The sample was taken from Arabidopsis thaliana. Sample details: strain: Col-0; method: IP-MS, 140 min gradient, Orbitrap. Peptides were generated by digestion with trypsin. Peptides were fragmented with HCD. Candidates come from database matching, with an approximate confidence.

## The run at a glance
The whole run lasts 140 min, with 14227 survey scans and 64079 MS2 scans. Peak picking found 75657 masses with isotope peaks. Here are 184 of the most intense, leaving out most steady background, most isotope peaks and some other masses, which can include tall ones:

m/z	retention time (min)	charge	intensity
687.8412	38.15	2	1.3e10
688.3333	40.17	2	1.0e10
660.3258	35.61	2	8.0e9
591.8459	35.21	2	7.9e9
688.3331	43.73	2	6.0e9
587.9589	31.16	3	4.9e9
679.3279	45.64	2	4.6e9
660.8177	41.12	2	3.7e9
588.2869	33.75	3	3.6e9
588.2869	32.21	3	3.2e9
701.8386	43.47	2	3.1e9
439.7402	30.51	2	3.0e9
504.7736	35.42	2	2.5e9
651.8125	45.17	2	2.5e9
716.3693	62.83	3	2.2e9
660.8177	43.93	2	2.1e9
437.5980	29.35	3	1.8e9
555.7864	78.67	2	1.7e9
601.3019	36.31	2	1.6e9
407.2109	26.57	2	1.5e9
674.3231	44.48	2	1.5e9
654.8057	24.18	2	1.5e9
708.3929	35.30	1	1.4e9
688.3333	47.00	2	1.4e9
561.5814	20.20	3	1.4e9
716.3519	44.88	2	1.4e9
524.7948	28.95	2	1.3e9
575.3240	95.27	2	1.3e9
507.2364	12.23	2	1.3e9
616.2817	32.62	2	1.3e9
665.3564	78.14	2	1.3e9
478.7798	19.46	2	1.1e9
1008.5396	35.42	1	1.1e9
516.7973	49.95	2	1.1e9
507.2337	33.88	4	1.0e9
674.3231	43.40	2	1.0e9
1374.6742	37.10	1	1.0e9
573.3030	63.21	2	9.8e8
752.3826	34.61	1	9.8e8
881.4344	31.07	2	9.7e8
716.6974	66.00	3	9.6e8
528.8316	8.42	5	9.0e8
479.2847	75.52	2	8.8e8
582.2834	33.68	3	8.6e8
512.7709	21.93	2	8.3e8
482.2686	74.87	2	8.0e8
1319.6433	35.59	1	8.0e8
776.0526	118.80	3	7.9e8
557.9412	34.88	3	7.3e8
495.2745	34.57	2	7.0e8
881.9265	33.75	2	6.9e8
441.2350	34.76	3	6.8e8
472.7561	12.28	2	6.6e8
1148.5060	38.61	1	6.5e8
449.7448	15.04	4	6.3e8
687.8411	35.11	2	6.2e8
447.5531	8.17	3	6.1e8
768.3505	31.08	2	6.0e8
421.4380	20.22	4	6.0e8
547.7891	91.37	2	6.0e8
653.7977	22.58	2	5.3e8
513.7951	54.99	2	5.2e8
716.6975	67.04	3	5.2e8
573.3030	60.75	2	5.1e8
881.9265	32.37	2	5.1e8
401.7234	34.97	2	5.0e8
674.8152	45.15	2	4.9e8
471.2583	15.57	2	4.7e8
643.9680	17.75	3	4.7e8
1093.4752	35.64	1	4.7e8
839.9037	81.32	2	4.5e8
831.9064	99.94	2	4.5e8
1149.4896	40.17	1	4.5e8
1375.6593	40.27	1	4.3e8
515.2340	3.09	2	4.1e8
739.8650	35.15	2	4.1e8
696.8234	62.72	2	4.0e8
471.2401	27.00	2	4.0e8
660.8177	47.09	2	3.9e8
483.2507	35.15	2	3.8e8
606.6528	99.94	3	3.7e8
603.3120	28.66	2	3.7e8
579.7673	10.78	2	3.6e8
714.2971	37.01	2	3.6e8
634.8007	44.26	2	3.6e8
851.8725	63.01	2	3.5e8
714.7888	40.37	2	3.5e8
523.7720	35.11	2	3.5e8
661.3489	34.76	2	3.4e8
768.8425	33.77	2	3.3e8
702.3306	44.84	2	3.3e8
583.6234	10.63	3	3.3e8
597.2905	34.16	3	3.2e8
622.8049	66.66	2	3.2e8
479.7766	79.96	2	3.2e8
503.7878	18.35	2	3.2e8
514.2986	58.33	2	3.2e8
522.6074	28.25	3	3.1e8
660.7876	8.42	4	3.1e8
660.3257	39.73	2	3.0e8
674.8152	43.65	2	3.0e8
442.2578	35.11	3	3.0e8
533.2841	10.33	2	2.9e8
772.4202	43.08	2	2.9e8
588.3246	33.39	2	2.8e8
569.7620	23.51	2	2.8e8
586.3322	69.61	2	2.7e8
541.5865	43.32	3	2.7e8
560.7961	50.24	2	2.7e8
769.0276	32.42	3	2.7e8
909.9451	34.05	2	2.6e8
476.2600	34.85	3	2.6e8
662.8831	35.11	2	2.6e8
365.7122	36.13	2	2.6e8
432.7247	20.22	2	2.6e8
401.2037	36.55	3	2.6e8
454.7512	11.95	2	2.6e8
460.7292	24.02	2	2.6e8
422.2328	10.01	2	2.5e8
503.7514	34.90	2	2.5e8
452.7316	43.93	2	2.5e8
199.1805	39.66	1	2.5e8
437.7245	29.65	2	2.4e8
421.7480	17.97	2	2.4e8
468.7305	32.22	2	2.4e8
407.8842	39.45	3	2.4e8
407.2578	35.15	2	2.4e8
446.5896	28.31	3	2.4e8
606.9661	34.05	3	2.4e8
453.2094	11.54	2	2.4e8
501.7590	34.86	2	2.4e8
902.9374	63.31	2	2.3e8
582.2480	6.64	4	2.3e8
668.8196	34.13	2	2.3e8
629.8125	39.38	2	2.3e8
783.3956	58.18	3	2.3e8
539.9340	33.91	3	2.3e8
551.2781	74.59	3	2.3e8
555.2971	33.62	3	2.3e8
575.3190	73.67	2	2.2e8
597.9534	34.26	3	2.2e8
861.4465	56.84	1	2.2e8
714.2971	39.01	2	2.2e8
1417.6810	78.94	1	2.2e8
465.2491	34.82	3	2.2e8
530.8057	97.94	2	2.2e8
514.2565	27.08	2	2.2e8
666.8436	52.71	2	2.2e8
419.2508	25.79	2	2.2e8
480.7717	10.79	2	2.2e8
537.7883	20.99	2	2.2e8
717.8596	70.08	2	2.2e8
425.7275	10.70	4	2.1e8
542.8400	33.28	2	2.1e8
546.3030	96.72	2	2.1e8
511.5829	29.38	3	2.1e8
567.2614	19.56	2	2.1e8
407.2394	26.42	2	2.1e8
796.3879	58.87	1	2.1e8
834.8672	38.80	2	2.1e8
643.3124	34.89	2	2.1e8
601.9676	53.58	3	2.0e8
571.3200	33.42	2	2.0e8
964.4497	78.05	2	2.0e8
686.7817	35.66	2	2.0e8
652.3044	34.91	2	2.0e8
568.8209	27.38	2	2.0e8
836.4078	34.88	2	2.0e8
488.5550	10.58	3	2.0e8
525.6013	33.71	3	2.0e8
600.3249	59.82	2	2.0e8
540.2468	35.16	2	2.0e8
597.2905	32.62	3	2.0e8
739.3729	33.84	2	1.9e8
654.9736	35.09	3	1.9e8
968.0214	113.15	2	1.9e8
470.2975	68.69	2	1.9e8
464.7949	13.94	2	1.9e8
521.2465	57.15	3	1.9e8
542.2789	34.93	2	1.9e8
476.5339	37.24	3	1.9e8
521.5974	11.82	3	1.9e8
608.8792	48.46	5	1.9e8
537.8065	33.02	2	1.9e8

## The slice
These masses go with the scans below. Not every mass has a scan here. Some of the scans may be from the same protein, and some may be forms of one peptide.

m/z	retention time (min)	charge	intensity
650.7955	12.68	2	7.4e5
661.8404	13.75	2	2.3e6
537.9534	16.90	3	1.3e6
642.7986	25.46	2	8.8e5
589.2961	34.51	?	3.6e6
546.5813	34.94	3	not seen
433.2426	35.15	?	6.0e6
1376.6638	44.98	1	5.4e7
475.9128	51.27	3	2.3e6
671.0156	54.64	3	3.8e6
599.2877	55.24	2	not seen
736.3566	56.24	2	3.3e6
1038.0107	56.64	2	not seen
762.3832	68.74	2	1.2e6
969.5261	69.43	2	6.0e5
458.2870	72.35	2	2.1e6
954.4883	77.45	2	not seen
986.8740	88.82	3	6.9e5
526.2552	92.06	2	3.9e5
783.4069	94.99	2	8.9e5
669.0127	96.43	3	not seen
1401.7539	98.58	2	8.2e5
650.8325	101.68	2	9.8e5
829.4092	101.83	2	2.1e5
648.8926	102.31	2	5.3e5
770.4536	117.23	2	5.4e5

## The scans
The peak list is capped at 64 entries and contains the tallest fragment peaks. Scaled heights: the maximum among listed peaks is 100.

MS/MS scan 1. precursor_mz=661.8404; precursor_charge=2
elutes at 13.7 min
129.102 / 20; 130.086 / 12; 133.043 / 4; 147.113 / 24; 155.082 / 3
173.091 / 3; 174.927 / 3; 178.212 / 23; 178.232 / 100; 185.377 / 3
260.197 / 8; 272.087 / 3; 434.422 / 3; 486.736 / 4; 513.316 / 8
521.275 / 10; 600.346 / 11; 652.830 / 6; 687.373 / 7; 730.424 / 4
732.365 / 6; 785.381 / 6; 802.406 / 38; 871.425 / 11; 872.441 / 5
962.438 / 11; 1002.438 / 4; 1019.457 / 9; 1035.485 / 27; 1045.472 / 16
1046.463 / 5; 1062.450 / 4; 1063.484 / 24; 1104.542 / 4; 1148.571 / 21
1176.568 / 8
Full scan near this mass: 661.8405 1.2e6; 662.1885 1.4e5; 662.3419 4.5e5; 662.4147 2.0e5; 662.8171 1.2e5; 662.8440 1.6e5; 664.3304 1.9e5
Potential peptides:
* RIATASSDC[Carbamidomethyl]TIK, 99%
Source protein: Protein transport protein SEC13 homolog B (SEC13B, O64740)
Ion assignments: y(1)-H2O = 129.102, y(1)-NH3 = 130.086, C(cam) immonium = 133.043, y(1) = 147.113, int. AT-H2O = 155.082, int. AT = 173.091, y(2) = 260.197, b(5) = 513.316, y(4) = 521.275, b(6) = 600.346, p-H2O++ = 652.830, b(7) = 687.373, b(8)-NH3 = 785.381, b(8) = 802.406, b(9) = 962.438, y(10)-H2O = 1035.485, b(10)-H2O = 1045.472, b(10)-NH3 = 1046.463, b(10) = 1063.484, y(11)-H2O = 1148.571, b(11) = 1176.568

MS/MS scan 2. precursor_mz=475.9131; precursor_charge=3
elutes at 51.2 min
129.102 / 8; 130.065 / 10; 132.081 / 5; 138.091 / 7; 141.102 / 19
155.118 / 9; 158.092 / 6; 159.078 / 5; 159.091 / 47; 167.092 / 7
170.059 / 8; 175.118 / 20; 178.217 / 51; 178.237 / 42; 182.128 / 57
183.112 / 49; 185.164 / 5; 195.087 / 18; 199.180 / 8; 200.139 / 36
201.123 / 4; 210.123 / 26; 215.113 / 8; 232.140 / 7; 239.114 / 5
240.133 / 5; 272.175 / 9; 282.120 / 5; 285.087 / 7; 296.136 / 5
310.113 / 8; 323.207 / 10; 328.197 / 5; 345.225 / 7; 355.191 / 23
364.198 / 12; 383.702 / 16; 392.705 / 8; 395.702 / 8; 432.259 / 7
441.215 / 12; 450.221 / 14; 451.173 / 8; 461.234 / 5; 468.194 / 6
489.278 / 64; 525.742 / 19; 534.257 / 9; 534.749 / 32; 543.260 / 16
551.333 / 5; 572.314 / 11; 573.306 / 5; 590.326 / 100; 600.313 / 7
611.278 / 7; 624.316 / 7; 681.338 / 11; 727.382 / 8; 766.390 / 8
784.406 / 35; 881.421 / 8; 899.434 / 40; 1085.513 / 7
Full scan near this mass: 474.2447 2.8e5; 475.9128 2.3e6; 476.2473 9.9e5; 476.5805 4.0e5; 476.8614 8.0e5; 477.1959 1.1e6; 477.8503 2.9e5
Potential peptides:
* QVIWDGHTGSIGR, 99%
Source protein: Probable splicing factor 3A subunit 1 (At1g14650, Q8RXF1)
Ion assignments: y(1)-NH3 = 158.092, int. TG = 159.078, W immonium = 159.091, int. GH-CO = 167.092, y(1) = 175.118, int. SI-H2O = 183.112, int. GH = 195.087, a(2) = 200.139, int. SI = 201.123, b(2)-H2O = 210.123, y(2)-NH3 = 215.113, y(2) = 232.140, int. HT = 239.114, int. GHT = 296.136, int. DGH = 310.113, b(3)-H2O = 323.207, y(3)-NH3 = 328.197, y(3) = 345.225, y(7)-H2O++ = 355.191, y(7)++ = 364.198, y(8)-H2O++ = 383.702, y(8)++ = 392.705, y(4) = 432.259, y(9)-H2O++ = 441.215, y(9)++ = 450.221, y(5) = 489.278, y(10)-H2O++ = 534.257, y(10)-NH3++ = 534.749, y(10)++ = 543.260, y(6)-H2O = 572.314, y(6) = 590.326, b(5)-H2O = 624.316, b(6)-H2O = 681.338, y(7) = 727.382, y(8)-H2O = 766.390, y(8) = 784.406, y(9)-H2O = 881.421, y(9) = 899.434, y(10) = 1085.513

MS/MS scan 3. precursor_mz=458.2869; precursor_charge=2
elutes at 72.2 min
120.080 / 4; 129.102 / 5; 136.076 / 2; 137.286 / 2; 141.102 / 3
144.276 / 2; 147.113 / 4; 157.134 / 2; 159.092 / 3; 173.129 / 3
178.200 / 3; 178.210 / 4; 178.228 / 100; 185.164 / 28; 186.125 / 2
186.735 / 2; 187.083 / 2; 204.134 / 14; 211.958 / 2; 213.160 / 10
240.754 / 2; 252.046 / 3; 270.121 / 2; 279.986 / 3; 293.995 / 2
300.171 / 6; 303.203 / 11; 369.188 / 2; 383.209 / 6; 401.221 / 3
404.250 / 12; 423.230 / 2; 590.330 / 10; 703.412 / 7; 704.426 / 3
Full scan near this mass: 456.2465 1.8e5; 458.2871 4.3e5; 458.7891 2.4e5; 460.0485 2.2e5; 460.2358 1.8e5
Potential peptides:
* VIIWTVGK, 99%
Source protein: Protein transport protein SEC13 homolog B (SEC13B, O64740)
Ion assignments: y(1)-H2O = 129.102, y(1) = 147.113, W immonium = 159.092, a(2) = 185.164, y(2)-H2O = 186.125, y(2) = 204.134, b(2) = 213.160, y(3) = 303.203, int. IWT-H2O = 383.209, int. IWT = 401.221, y(4) = 404.250, y(5) = 590.330, y(6) = 703.412

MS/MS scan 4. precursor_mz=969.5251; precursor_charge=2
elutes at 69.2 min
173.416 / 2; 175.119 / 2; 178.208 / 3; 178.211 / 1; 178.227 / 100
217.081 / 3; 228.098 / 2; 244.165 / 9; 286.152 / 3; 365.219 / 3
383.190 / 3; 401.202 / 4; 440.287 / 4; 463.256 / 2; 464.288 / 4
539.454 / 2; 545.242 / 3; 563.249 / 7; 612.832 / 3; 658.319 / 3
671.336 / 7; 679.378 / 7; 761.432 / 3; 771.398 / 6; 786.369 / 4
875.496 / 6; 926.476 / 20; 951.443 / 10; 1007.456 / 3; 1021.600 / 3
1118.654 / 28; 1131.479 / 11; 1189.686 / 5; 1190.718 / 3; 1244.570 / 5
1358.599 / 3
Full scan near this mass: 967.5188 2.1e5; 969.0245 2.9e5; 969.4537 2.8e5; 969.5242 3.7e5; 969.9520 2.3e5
Potential peptides:
* IASEISM[Oxidation]APPAVVSQPVPK picked at isotope +1, 90%
Source protein: Zinc finger CCCH domain-containing protein 19 (NERD, Q9SIV5)
Ion assignments: y(2) = 244.165, b(4)-H2O = 383.190, b(4) = 401.202, y(4) = 440.287, y(10) = 1021.600, y(11) = 1118.654, y(12) = 1189.686

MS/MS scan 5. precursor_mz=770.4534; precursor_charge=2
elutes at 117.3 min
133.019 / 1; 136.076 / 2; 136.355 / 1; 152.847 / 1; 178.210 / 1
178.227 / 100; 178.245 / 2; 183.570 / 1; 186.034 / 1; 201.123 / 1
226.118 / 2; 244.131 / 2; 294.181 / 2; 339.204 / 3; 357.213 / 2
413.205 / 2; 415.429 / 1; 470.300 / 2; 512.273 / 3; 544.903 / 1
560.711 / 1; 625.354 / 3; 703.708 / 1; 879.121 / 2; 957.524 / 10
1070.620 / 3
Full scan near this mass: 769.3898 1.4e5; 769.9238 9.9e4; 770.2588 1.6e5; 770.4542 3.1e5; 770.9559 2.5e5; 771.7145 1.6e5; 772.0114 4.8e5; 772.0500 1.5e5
Potential peptides:
* GVSLLLPTDVVIADK, 85%
Source protein: Phosphoglycerate kinase 2, chloroplastic (At1g56190, P50318) (or a close relative)
Ion assignments: b(3)-H2O = 226.118, b(3) = 244.131, b(4)-H2O = 339.204, b(4) = 357.213, b(5) = 470.300, y(9) = 957.524, y(10) = 1070.620

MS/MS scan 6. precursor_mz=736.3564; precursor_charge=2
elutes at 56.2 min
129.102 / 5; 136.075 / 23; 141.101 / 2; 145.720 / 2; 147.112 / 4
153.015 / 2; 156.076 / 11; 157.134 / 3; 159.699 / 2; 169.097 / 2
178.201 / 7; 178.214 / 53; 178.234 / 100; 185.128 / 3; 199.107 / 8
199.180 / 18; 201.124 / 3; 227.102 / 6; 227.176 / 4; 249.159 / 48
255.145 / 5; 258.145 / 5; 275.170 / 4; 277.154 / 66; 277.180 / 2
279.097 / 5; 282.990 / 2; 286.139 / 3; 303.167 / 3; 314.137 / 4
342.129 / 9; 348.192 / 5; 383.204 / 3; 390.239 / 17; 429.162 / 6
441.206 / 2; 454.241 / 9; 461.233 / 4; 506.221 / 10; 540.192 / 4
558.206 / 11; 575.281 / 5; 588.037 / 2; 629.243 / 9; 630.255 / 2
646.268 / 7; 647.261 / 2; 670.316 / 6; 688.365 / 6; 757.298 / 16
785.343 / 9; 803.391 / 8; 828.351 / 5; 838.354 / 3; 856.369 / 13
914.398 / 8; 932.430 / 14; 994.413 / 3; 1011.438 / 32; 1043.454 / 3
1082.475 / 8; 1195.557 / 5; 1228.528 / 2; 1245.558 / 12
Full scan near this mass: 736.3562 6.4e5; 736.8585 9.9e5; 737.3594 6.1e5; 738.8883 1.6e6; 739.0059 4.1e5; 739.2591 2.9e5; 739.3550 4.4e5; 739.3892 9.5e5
Potential peptides:
* IYLAPEDSEAQVH, 99%
Source protein: hypothetical protein (AT9943_LOCUS13796, A0A7G2ERR2)
Ion assignments: Y immonium = 136.075, y(1) = 156.076, a(2) = 249.159, y(2) = 255.145, b(2) = 277.154, int. PED = 342.129, int. YLA = 348.192, y(3) = 383.204, b(3) = 390.239, int. PEDS = 429.162, y(4) = 454.241, y(9)++ = 506.221, int. PEDSE = 558.206, int. PEDSEA = 629.243, y(6) = 670.316, y(7) = 785.343, y(9)-NH3 = 994.413, y(9) = 1011.438, y(10) = 1082.475, y(11) = 1195.557

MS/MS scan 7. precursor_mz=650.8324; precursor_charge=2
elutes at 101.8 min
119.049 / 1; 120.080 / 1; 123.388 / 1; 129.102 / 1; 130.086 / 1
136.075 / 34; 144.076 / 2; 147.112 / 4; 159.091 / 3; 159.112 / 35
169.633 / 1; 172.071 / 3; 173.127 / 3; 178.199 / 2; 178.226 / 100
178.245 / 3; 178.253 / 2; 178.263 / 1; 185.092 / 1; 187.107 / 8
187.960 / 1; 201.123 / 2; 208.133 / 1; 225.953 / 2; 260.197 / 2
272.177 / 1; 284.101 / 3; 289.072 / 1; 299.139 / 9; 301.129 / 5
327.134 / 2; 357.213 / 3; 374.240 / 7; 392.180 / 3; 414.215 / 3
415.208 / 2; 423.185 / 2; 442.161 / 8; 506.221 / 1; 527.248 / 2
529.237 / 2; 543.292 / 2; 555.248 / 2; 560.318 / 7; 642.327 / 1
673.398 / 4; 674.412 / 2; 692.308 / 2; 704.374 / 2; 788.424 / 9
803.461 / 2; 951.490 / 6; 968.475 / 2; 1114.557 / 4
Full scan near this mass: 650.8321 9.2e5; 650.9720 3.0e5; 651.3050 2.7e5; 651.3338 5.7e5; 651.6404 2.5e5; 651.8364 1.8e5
Potential peptides:
* SVYYDIWNIK, 99%
Source protein: hypothetical protein (AT9943_LOCUS13796, A0A7G2ERR2)
Ion assignments: y(1)-H2O = 129.102, y(1)-NH3 = 130.086, Y immonium = 136.075, y(1) = 147.112, W immonium = 159.091, a(2) = 159.112, b(2) = 187.107, y(2) = 260.197, int. YY-CO = 299.139, int. WN = 301.129, int. YY = 327.134, y(3)-NH3 = 357.213, y(3) = 374.240, int. YDI = 392.180, int. IWN = 414.215, int. YYD = 442.161, int. DIWN = 529.237, y(4)-NH3 = 543.292, int. YYDI = 555.248, y(4) = 560.318, y(5) = 673.398, y(6) = 788.424, y(7) = 951.490, y(8) = 1114.557

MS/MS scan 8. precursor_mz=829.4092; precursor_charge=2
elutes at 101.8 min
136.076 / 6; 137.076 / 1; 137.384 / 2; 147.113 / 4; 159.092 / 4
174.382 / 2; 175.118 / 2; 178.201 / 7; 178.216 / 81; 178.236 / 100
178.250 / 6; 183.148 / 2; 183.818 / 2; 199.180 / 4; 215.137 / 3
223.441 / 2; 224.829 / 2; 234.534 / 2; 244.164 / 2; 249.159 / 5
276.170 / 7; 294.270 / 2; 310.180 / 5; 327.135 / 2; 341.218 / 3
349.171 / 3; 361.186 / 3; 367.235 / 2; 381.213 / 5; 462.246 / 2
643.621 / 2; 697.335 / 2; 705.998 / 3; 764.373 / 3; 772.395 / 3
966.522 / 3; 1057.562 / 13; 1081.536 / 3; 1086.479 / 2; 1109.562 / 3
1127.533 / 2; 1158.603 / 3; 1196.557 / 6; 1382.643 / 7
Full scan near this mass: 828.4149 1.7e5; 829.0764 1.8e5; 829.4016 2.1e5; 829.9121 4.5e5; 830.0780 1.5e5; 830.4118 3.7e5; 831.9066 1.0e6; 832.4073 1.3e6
Potential peptides:
* FKWDDLTEEIAYK, 99%
Source protein: hypothetical protein (AT9943_LOCUS13796, A0A7G2ERR2)
Ion assignments: Y immonium = 136.076, y(1) = 147.113, W immonium = 159.092, b(2) = 276.170, y(2) = 310.180, y(3) = 381.213, b(3) = 462.246, y(8) = 966.522, y(9) = 1081.536, y(10) = 1196.557, y(11) = 1382.643

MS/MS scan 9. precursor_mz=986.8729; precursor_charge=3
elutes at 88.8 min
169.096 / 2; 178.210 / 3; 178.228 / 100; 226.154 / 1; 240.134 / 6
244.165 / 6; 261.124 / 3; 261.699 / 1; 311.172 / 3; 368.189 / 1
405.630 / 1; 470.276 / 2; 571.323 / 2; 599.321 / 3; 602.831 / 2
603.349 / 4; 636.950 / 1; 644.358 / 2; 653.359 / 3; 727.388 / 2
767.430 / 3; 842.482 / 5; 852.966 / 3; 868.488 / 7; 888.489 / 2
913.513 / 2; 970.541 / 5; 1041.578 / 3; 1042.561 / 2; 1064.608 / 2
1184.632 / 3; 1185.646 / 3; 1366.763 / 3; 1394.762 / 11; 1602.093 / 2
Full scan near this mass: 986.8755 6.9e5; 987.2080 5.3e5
Potential peptides:
* RLAEPTVTPVGTTAPAAAAAAAGAPAAPYVPK, 90%
Source protein: Eukaryotic translation initiation factor 3 subunit A (TIF3A1, Q9LD55)
Ion assignments: y(2)-H2O = 226.154, int. APA = 240.134, y(2) = 244.165, int. APAA = 311.172, b(4) = 470.276, int. PAAPYV = 599.321, b(12)-H2O++ = 602.831, y(5) = 603.349, b(13)-H2O++ = 653.359, y(8) = 842.482, b(18)++ = 852.966, b(8) = 868.488, b(19)++ = 888.489, y(9) = 913.513, y(10) = 970.541, y(11) = 1041.578, b(10) = 1064.608, a(14) = 1366.763, b(14) = 1394.762

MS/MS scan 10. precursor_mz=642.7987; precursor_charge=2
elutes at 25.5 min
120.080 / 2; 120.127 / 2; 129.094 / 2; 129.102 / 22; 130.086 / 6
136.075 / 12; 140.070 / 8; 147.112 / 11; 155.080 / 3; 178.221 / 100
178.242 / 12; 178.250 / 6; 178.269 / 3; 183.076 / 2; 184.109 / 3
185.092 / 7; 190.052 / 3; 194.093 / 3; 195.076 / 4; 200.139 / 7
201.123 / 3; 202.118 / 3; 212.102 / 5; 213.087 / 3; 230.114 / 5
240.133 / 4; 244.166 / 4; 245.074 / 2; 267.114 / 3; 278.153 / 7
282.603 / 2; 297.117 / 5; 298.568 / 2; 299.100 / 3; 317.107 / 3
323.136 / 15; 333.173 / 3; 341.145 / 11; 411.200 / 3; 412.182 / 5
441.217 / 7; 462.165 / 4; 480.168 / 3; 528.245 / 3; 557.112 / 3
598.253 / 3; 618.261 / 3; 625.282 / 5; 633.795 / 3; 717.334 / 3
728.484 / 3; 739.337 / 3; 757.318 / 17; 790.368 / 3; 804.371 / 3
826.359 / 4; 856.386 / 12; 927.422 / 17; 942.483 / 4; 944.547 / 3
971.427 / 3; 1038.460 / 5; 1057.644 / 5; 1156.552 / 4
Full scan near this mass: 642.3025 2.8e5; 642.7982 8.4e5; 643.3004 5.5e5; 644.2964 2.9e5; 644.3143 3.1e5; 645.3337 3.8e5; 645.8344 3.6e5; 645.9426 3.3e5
Potential peptides:
* QTQAVDNSYMK, 99%
Source protein: Zinc finger CCCH domain-containing protein 19 (NERD, Q9SIV5)
Ion assignments: y(1)-H2O = 129.102, y(1)-NH3 = 130.086, Y immonium = 136.075, y(1) = 147.112, a(2) = 202.118, b(2)-H2O = 212.102, b(2)-NH3 = 213.087, b(2) = 230.114, y(2) = 278.153, int. DNS-H2O = 299.100, int. DNS = 317.107, b(3)-NH3 = 341.145, b(4)-H2O = 411.200, b(4)-NH3 = 412.182, y(3) = 441.217, int. DNSY = 480.168, y(4) = 528.245, p-H2O++ = 633.795, b(7)-H2O = 739.337, y(6) = 757.318, b(8)-H2O = 826.359, y(7) = 856.386, y(8) = 927.422, y(9)-NH3 = 1038.460

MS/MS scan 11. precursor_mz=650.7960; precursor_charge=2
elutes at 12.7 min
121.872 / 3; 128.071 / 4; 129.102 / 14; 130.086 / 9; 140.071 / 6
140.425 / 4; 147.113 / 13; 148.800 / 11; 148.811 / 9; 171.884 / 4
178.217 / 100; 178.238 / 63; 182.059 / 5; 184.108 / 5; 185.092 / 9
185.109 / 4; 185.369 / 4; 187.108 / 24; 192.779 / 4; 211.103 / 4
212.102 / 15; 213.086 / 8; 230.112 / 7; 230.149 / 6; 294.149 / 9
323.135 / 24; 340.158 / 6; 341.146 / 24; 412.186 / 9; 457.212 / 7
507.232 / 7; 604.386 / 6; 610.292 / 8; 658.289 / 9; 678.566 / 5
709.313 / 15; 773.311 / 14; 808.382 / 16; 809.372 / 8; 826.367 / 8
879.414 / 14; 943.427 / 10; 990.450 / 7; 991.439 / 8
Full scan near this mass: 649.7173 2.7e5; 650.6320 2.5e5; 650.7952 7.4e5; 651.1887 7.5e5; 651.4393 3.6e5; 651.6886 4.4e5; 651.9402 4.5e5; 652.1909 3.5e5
Compared with scan 10, the neutral mass is about 15.99 Da heavier. The peaks in common include scan 10's b(2) and y(1). Shifted by that mass: that scan's y(2) to 294.149, y(3) to 457.212, y(6) to 773.311, y(8) to 943.427.
Potential peptides:
* QTQAVDNSYM[Oxidation]K, 99%
Source protein: Zinc finger CCCH domain-containing protein 19 (NERD, Q9SIV5)
Ion assignments: y(1)-H2O = 129.102, y(1)-NH3 = 130.086, y(1) = 147.113, b(2)-H2O = 212.102, b(2)-NH3 = 213.086, b(2) = 230.112, y(2)-CH4SO = 230.149, y(2) = 294.149, b(3)-H2O = 340.158, b(3)-NH3 = 341.146, b(4)-NH3 = 412.186, y(3) = 457.212, y(5) = 658.289, y(6)-CH4SO = 709.313, y(6) = 773.311, y(7)-CH4SO = 808.382, b(8)-H2O = 826.367, y(8) = 943.427

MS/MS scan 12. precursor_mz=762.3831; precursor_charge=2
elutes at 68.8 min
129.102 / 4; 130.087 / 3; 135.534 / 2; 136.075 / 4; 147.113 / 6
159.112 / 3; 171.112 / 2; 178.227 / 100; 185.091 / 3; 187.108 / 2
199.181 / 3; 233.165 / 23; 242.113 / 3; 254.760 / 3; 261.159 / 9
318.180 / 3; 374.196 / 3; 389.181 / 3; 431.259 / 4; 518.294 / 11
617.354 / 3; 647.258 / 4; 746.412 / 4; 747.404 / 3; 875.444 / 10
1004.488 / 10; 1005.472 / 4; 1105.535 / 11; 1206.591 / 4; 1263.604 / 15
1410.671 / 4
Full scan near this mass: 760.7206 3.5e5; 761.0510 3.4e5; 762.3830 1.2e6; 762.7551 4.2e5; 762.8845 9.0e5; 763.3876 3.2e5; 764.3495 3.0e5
Potential peptides:
* IFGTTEEEVSNAVK, 99%
Source protein: Probable splicing factor 3A subunit 1 (At1g14650, Q8RXF1)
Ion assignments: y(1)-H2O = 129.102, y(1)-NH3 = 130.087, y(1) = 147.113, int. VS-CO = 159.112, int. AV = 171.112, int. VS = 187.108, a(2) = 233.165, b(2) = 261.159, b(3) = 318.180, y(4) = 431.259, y(5) = 518.294, y(6) = 617.354, y(8) = 875.444, y(9) = 1004.488, y(10) = 1105.535, y(11) = 1206.591, y(12) = 1263.604, y(13) = 1410.671

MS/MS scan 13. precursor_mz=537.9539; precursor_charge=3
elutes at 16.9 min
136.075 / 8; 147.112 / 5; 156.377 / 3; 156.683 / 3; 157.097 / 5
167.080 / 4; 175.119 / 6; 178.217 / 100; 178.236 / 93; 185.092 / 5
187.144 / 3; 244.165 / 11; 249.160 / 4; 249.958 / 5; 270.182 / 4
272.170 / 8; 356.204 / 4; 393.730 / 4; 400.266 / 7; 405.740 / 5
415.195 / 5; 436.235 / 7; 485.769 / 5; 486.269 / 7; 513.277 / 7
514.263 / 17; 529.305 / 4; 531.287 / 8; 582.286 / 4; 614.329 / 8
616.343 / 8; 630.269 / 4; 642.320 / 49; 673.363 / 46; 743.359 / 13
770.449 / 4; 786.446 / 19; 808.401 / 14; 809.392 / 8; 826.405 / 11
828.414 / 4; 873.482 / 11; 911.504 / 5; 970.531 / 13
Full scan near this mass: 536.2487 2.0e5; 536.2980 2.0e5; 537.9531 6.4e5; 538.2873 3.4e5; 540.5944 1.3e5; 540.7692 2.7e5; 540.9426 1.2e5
Potential peptides:
* EREVQPSLGSEKPR, 99%
Source protein: Zinc finger CCCH domain-containing protein 19 (NERD, Q9SIV5)
Ion assignments: int. PS-CO = 157.097, int. PS-H2O = 167.080, y(1) = 175.119, int. PS = 185.092, y(2) = 272.170, y(7)++ = 393.730, y(3) = 400.266, b(3) = 415.195, y(9)++ = 485.769, a(4) = 486.269, int. REVQ = 513.277, b(4) = 514.263, y(4) = 529.305, a(5) = 614.329, y(5) = 616.343, b(5) = 642.320, y(6) = 673.363, y(7) = 786.446, b(7)-H2O = 808.401, b(7) = 826.405, y(8) = 873.482, y(9) = 970.531

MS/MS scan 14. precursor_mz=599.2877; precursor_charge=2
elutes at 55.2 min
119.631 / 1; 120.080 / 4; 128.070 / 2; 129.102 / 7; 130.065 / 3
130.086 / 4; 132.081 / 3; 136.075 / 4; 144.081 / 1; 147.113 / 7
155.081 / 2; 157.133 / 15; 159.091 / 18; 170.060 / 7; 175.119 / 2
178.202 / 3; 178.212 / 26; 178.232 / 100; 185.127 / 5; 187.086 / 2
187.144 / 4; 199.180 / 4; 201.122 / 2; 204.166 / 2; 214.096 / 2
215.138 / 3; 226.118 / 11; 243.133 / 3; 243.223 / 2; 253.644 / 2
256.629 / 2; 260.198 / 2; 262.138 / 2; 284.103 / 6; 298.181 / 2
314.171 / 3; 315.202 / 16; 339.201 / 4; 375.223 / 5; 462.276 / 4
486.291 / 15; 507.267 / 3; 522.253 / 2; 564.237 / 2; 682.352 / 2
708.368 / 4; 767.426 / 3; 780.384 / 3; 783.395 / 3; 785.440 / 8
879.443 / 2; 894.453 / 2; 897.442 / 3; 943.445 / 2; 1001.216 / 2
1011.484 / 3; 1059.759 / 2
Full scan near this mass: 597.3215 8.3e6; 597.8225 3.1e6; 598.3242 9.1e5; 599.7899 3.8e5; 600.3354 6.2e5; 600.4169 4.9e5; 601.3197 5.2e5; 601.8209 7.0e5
Potential peptides:
* WNNTGYFPAK, 99%
Source protein: Zinc finger CCCH domain-containing protein 19 (NERD, Q9SIV5)
Ion assignments: F immonium = 120.080, y(1)-H2O = 129.102, y(1)-NH3 = 130.086, Y immonium = 136.075, y(1) = 147.113, W immonium = 159.091, y(2)-NH3 = 201.122, b(2)-NH3 = 284.103, y(3)-NH3 = 298.181, y(3) = 315.202, y(4) = 462.276, y(6) = 682.352, y(7) = 783.395, y(8)-H2O = 879.443, y(8) = 897.442, y(9) = 1011.484

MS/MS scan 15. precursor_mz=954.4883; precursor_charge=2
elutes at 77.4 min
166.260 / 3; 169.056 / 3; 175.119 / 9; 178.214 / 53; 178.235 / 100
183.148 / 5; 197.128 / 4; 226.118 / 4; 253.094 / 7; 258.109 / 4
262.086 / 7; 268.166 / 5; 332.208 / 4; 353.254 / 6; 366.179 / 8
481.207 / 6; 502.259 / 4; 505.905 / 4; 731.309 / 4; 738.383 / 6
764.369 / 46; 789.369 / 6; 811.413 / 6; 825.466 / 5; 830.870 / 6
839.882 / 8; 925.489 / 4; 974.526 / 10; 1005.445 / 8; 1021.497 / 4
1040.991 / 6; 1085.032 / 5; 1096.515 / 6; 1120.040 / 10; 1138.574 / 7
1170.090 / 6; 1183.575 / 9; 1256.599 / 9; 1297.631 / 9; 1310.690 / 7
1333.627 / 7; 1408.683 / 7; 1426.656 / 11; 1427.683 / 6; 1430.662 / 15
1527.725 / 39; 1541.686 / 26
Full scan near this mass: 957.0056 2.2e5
Potential peptides:
* LGPLPPSQLTDQEVEER, 90%
Source protein: Probable splicing factor 3A subunit 1 (At1g14650, Q8RXF1)
Ion assignments: y(1) = 175.119, b(3) = 268.166, y(13)++ = 764.369, y(6) = 789.369, y(8) = 1005.445, y(11) = 1333.627, y(12) = 1430.662, y(13) = 1527.725

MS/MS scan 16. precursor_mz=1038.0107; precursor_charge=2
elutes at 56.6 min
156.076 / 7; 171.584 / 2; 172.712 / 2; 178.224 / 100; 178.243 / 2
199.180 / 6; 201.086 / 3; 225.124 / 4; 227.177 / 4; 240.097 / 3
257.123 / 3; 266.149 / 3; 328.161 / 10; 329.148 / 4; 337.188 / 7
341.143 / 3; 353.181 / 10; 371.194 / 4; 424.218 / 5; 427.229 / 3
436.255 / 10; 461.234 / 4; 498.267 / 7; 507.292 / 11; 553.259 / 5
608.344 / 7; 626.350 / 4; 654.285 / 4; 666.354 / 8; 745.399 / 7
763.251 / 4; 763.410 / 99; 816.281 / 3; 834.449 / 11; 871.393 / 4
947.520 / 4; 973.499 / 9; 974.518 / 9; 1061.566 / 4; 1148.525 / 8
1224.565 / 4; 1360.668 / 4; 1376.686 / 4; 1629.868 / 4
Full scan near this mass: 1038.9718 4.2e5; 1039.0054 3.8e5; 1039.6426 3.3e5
Potential peptides:
* ELQAEQNNSNLAPPAAVATH, 99%
Source protein: Probable splicing factor 3A subunit 1 (At1g14650, Q8RXF1)
Ion assignments: y(1) = 156.076, int. AE = 201.086, b(2)-H2O = 225.124, y(2) = 257.123, int. APP = 266.149, y(3) = 328.161, int. QAE = 329.148, int. APPA = 337.188, b(3)-H2O = 353.181, b(3) = 371.194, b(4)-H2O = 424.218, y(4) = 427.229, int. PPAAV = 436.255, y(5) = 498.267, int. PPAAVA = 507.292, b(5)-H2O = 553.259, y(7) = 666.354, y(8)-H2O = 745.399, y(8) = 763.410, y(9) = 834.449, y(10) = 947.520, y(19)++ = 973.499, y(11) = 1061.566, b(11)-NH3 = 1224.565, y(14) = 1376.686

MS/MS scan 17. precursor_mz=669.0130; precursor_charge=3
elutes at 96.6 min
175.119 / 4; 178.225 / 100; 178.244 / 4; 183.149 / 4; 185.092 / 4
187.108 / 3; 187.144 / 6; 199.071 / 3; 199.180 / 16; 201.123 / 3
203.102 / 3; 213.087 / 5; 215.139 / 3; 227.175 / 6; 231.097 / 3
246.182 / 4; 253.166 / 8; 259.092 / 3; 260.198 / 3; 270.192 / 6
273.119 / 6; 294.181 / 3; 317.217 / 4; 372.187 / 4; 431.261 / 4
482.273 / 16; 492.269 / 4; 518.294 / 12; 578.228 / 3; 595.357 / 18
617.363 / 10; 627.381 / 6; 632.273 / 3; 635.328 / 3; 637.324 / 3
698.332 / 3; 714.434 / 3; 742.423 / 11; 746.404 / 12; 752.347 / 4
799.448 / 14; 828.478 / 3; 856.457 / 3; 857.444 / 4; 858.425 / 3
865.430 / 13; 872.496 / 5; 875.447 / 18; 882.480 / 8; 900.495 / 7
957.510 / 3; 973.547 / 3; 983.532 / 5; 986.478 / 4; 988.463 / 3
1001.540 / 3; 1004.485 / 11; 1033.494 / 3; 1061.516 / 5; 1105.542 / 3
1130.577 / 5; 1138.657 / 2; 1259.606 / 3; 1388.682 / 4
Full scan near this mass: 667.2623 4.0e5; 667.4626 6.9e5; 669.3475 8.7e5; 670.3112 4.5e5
Relative to scan 12, the neutral mass is about 481.27 Da heavier. Recurring here: that scan's y(4), y(5), y(6), y(8), y(9) and y(10). Moved by the same mass: scan 12's b(2) to 742.423 (b(6) here), b(3) to 799.448 (b(7) here).
Potential peptides:
* LRPDIFGTTEEEVSNAVK, 99%
Source protein: Probable splicing factor 3A subunit 1 (At1g14650, Q8RXF1)
Ion assignments: b(3)-H2O++ = 175.119, int. PD-CO = 185.092, int. VS = 187.108, int. TT = 203.102, int. PD = 213.087, int. TE = 231.097, y(2) = 246.182, b(2)-NH3 = 253.166, int. EE = 259.092, b(2) = 270.192, int. SNA = 273.119, y(3) = 317.217, int. VSNA = 372.187, y(4) = 431.261, b(4) = 482.273, b(9)-H2O++ = 492.269, y(5) = 518.294, b(5) = 595.357, y(6) = 617.363, a(6) = 714.434, b(6) = 742.423, y(7) = 746.404, b(7) = 799.448, y(8)-H2O = 857.444, y(8)-NH3 = 858.425, a(8) = 872.496, y(8) = 875.447, b(8)-H2O = 882.480, b(8) = 900.495, a(9) = 973.547, b(9)-H2O = 983.532, y(9)-H2O = 986.478, b(9) = 1001.540, y(9) = 1004.485, y(10) = 1105.542, b(10) = 1130.577, b(12) = 1388.682

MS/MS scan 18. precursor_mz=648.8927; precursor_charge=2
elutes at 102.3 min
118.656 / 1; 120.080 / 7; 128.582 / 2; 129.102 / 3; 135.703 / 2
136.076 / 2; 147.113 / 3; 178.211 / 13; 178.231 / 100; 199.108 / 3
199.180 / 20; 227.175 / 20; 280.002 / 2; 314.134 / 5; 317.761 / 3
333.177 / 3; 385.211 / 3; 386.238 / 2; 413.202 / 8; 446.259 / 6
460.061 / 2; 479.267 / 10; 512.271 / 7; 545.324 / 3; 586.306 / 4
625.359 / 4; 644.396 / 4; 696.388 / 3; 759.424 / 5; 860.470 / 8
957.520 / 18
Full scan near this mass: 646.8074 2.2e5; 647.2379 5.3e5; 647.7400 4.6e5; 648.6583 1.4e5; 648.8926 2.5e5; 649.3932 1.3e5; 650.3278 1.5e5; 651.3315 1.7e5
Potential peptides:
* LLLPTDVVIADK, 99%
Source protein: Phosphoglycerate kinase 2, chloroplastic (At1g56190, P50318) (or a close relative)
Ion assignments: y(1)-H2O = 129.102, y(1) = 147.113, a(2) = 199.180, b(2) = 227.175, int. PTD = 314.134, y(3) = 333.177, int. PTDV = 413.202, y(4) = 446.259, y(9)++ = 479.267, int. PTDVV = 512.271, y(5) = 545.324, y(6) = 644.396, y(7) = 759.424, y(8) = 860.470, y(9) = 957.520

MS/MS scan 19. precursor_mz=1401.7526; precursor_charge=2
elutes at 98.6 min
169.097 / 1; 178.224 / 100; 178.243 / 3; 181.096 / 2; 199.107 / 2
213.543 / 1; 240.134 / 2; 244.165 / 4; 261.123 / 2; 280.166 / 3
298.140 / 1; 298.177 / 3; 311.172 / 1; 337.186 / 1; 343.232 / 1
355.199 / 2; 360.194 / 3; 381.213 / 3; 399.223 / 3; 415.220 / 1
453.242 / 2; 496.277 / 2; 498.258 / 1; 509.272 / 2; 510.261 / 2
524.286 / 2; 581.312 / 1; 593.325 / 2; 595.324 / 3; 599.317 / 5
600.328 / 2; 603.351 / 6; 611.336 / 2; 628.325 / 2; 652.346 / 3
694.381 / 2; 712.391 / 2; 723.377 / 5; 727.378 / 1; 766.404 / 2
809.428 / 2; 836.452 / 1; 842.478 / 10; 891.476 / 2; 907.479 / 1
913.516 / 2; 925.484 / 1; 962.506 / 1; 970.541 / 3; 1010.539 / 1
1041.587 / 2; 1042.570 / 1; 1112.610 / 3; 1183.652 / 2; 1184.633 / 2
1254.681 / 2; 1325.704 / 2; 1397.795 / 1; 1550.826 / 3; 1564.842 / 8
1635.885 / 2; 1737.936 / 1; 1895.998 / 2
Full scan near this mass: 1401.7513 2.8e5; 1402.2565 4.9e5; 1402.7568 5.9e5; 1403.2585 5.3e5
Compared with scan 9, the neutral mass is about 156.11 Da lighter. The peaks in common include scan 9's y(2), y(5), y(8), y(9), y(10) and y(11). Shifted by that mass: that scan's b(8) to 712.391 (b(7) here).
Potential peptides:
* LAEPTVTPVGTTAPAAAAAAAGAPAAPYVPK, 99%
Source protein: Eukaryotic translation initiation factor 3 subunit A (TIF3A1, Q9LD55)
Ion assignments: int. APA = 240.134, y(2) = 244.165, int. PTV-H2O = 280.166, int. AEP = 298.140, int. PTV = 298.177, int. APAA = 311.172, int. PAAP = 337.186, y(3) = 343.232, int. TPVG = 355.199, int. PYV = 360.194, int. PTVT = 399.223, int. PAAAAA = 453.242, int. PTVTP = 496.277, b(6)-H2O = 593.325, int. PAAPYV = 599.317, y(5) = 603.351, b(6) = 611.336, b(7)-H2O = 694.381, b(7) = 712.391, b(8) = 809.428, y(8) = 842.478, y(9) = 913.516, y(10) = 970.541, y(11) = 1041.587, y(12) = 1112.610, y(13) = 1183.652, y(14) = 1254.681, y(15) = 1325.704, y(18) = 1564.842, y(19) = 1635.885

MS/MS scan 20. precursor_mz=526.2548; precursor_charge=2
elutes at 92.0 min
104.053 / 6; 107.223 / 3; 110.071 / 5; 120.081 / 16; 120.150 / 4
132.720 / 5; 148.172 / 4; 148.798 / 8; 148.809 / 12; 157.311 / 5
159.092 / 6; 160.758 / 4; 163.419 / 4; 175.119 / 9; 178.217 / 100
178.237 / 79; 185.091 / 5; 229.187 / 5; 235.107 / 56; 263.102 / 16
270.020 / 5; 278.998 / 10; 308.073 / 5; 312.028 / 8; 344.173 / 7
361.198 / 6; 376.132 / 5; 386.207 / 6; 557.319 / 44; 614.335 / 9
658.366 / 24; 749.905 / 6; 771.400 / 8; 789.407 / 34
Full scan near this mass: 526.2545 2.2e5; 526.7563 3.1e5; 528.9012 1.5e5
Potential peptides:
* DFMTPVWR, 99%
Source protein: Protein transport protein SEC13 homolog B (SEC13B, O64740)
Ion assignments: M immonium = 104.053, F immonium = 120.081, W immonium = 159.092, y(1) = 175.119, a(2) = 235.107, b(2) = 263.102, y(2)-NH3 = 344.173, y(2) = 361.198, b(3)-H2O = 376.132, y(4) = 557.319, y(5) = 658.366, y(6)-H2O = 771.400, y(6) = 789.407

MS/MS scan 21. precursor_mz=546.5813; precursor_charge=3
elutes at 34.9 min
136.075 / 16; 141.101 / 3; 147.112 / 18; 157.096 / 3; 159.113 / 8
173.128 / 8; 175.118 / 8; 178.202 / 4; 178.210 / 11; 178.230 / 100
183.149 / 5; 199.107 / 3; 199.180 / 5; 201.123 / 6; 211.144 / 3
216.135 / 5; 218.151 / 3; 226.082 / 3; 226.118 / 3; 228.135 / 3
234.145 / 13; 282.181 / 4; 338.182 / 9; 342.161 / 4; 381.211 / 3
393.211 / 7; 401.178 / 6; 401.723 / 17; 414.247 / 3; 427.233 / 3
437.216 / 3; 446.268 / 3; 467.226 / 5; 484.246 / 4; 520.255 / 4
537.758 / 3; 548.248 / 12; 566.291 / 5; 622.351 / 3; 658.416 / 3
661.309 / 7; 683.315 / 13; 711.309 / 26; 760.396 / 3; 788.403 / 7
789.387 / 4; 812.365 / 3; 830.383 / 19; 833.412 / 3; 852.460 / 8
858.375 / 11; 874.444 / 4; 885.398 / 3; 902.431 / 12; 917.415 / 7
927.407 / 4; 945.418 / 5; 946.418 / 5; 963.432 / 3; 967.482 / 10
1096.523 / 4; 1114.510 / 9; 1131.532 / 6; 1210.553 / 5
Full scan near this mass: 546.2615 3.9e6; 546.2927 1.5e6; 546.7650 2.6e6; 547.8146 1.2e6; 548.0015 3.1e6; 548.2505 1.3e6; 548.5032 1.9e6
Potential peptides: unidentified

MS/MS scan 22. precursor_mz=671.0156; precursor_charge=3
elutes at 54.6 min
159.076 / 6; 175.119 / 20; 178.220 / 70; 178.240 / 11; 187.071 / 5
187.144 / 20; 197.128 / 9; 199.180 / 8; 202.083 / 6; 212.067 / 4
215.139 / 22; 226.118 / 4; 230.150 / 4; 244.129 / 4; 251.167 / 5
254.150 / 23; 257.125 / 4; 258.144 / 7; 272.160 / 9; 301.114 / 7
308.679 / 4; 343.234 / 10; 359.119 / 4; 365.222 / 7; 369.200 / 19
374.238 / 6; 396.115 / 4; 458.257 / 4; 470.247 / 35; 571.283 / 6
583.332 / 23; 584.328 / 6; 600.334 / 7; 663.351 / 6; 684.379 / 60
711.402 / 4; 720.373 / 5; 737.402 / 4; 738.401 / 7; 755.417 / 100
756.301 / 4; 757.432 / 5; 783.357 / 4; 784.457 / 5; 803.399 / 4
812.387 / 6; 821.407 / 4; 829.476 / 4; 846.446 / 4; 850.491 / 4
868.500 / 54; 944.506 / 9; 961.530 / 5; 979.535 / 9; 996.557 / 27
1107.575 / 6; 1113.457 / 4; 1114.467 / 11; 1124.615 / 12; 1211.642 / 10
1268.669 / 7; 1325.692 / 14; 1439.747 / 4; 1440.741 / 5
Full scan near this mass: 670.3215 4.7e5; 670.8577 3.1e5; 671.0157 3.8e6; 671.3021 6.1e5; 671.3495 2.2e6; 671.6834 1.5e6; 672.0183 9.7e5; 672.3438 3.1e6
Potential peptides:
* ITGVSNNGGSQQLATLTGHR, 99%
Source protein: Protein transport protein SEC13 homolog B (SEC13B, O64740)
Ion assignments: int. TG = 159.076, y(1) = 175.119, a(2) = 187.144, b(2)-H2O = 197.128, int. SN = 202.083, b(2) = 215.139, int. GVS-H2O = 226.118, int. GVS = 244.129, b(3)-H2O = 254.150, int. QQ = 257.125, int. TGV = 258.144, b(3) = 272.160, y(3) = 369.200, b(5) = 458.257, y(4) = 470.247, y(5) = 583.332, y(13)++ = 663.351, y(6) = 684.379, y(14)++ = 720.373, y(7)-H2O = 737.402, y(7) = 755.417, b(9)-NH3 = 783.357, y(16)-NH3++ = 812.387, y(8)-H2O = 850.491, y(8) = 868.500, y(9)-NH3 = 979.535, y(9) = 996.557, y(10) = 1124.615, y(11) = 1211.642, y(12) = 1268.669, y(13) = 1325.692, y(14) = 1439.747, y(14) isotope = 1440.741

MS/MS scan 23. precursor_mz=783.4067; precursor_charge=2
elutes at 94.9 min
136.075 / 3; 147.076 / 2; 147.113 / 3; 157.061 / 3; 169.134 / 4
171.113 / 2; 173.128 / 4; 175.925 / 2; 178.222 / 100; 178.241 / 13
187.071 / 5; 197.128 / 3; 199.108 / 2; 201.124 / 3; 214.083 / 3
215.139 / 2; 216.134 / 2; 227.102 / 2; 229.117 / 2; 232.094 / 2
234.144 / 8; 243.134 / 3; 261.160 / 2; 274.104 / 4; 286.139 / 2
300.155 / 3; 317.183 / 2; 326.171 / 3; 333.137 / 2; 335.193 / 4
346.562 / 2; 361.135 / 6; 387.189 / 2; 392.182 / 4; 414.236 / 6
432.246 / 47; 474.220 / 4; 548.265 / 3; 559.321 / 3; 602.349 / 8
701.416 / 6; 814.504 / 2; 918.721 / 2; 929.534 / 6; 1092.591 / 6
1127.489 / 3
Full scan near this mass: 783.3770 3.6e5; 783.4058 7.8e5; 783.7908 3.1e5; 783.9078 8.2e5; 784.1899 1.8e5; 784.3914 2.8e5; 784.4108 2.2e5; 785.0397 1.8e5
Potential peptides:
* SSGELYDIVGIPTSK, 99%
Source protein: Probable ribose-5-phosphate isomerase 3, chloroplastic (RPI3, Q9S726)
Ion assignments: Y immonium = 136.075, a(2) = 147.076, y(1) = 147.113, b(2)-H2O = 157.061, int. GI = 171.113, int. GE = 187.071, int. PT = 199.108, int. DI-CO = 201.124, b(3)-H2O = 214.083, int. EL-CO = 215.139, y(2)-H2O = 216.134, int. DI = 229.117, b(3) = 232.094, y(2) = 234.144, int. EL = 243.134, int. SGE = 274.104, int. PTS = 286.139, int. GEL = 300.155, y(3)-H2O = 317.183, y(3) = 335.193, b(4) = 361.135, int. SGEL = 387.189, int. LYD = 392.182, y(4)-H2O = 414.236, y(4) = 432.246, b(5) = 474.220, y(6) = 602.349, y(7) = 701.416, y(8) = 814.504, y(9) = 929.534, y(10) = 1092.591

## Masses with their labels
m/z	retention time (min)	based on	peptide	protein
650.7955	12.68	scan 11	QTQAVDNSYM[Oxidation]K	NERD
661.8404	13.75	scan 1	RIATASSDC[Carbamidomethyl]TIK	SEC13B
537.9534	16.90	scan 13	EREVQPSLGSEKPR	NERD
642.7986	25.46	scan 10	QTQAVDNSYMK	NERD
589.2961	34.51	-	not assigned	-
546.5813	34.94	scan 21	not assigned	-
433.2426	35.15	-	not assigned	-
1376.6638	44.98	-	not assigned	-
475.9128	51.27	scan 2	QVIWDGHTGSIGR	At1g14650
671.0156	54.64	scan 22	ITGVSNNGGSQQLATLTGHR	SEC13B
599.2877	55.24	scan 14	WNNTGYFPAK	NERD
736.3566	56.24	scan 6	IYLAPEDSEAQVH	hypothetical protein (A0A7G2ERR2)
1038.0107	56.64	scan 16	ELQAEQNNSNLAPPAAVATH	At1g14650
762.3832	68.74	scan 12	IFGTTEEEVSNAVK	At1g14650
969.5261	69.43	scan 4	IASEISM[Oxidation]APPAVVSQPVPK picked at isotope +1	NERD
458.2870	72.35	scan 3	VIIWTVGK	SEC13B
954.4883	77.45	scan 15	LGPLPPSQLTDQEVEER	At1g14650
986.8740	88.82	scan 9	RLAEPTVTPVGTTAPAAAAAAAGAPAAPYVPK	TIF3A1
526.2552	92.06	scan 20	DFMTPVWR	SEC13B
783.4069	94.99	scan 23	SSGELYDIVGIPTSK	RPI3
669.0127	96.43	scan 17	LRPDIFGTTEEEVSNAVK	At1g14650
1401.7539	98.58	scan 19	LAEPTVTPVGTTAPAAAAAAAGAPAAPYVPK	TIF3A1
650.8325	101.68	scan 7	SVYYDIWNIK	hypothetical protein (A0A7G2ERR2)
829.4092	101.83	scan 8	FKWDDLTEEIAYK	hypothetical protein (A0A7G2ERR2)
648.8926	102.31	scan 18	LLLPTDVVIADK	At1g56190 (or a close relative)
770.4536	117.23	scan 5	GVSLLLPTDVVIADK	At1g56190 (or a close relative)

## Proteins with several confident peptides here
- Scans 1, 3, 20 and 22: 4 peptides of Protein transport protein SEC13 homolog B (SEC13B, O64740). These scans cover residues 25-56, 238-245 and 257-264 of its 302 residues.
- Scans 2, 12, 15, 16 and 17: 5 peptides of Probable splicing factor 3A subunit 1 (At1g14650, Q8RXF1). These scans cover residues 19-55, 471-488 and 501-513 of its 785 residues.
- Scans 4, 10, 11, 13 and 14: 4 peptides of Zinc finger CCCH domain-containing protein 19 (NERD, Q9SIV5). These scans cover residues 1247-1260, 1284-1302, 1331-1340 and 1367-1377 of its 1773 residues.
- Scans 5 and 18: 2 peptides of Phosphoglycerate kinase 2, chloroplastic (At1g56190, P50318). These scans cover residues 334-348 of its 478 residues. Each could also come from a close relative.
- Scans 6, 7 and 8: 3 peptides of hypothetical protein (AT9943_LOCUS13796, A0A7G2ERR2). These scans cover residues 178-190, 234-243 and 248-260 of its 356 residues.
- Scans 9 and 19: 2 peptides of Eukaryotic translation initiation factor 3 subunit A (TIF3A1, Q9LD55). These scans cover residues 868-899 of its 987 residues.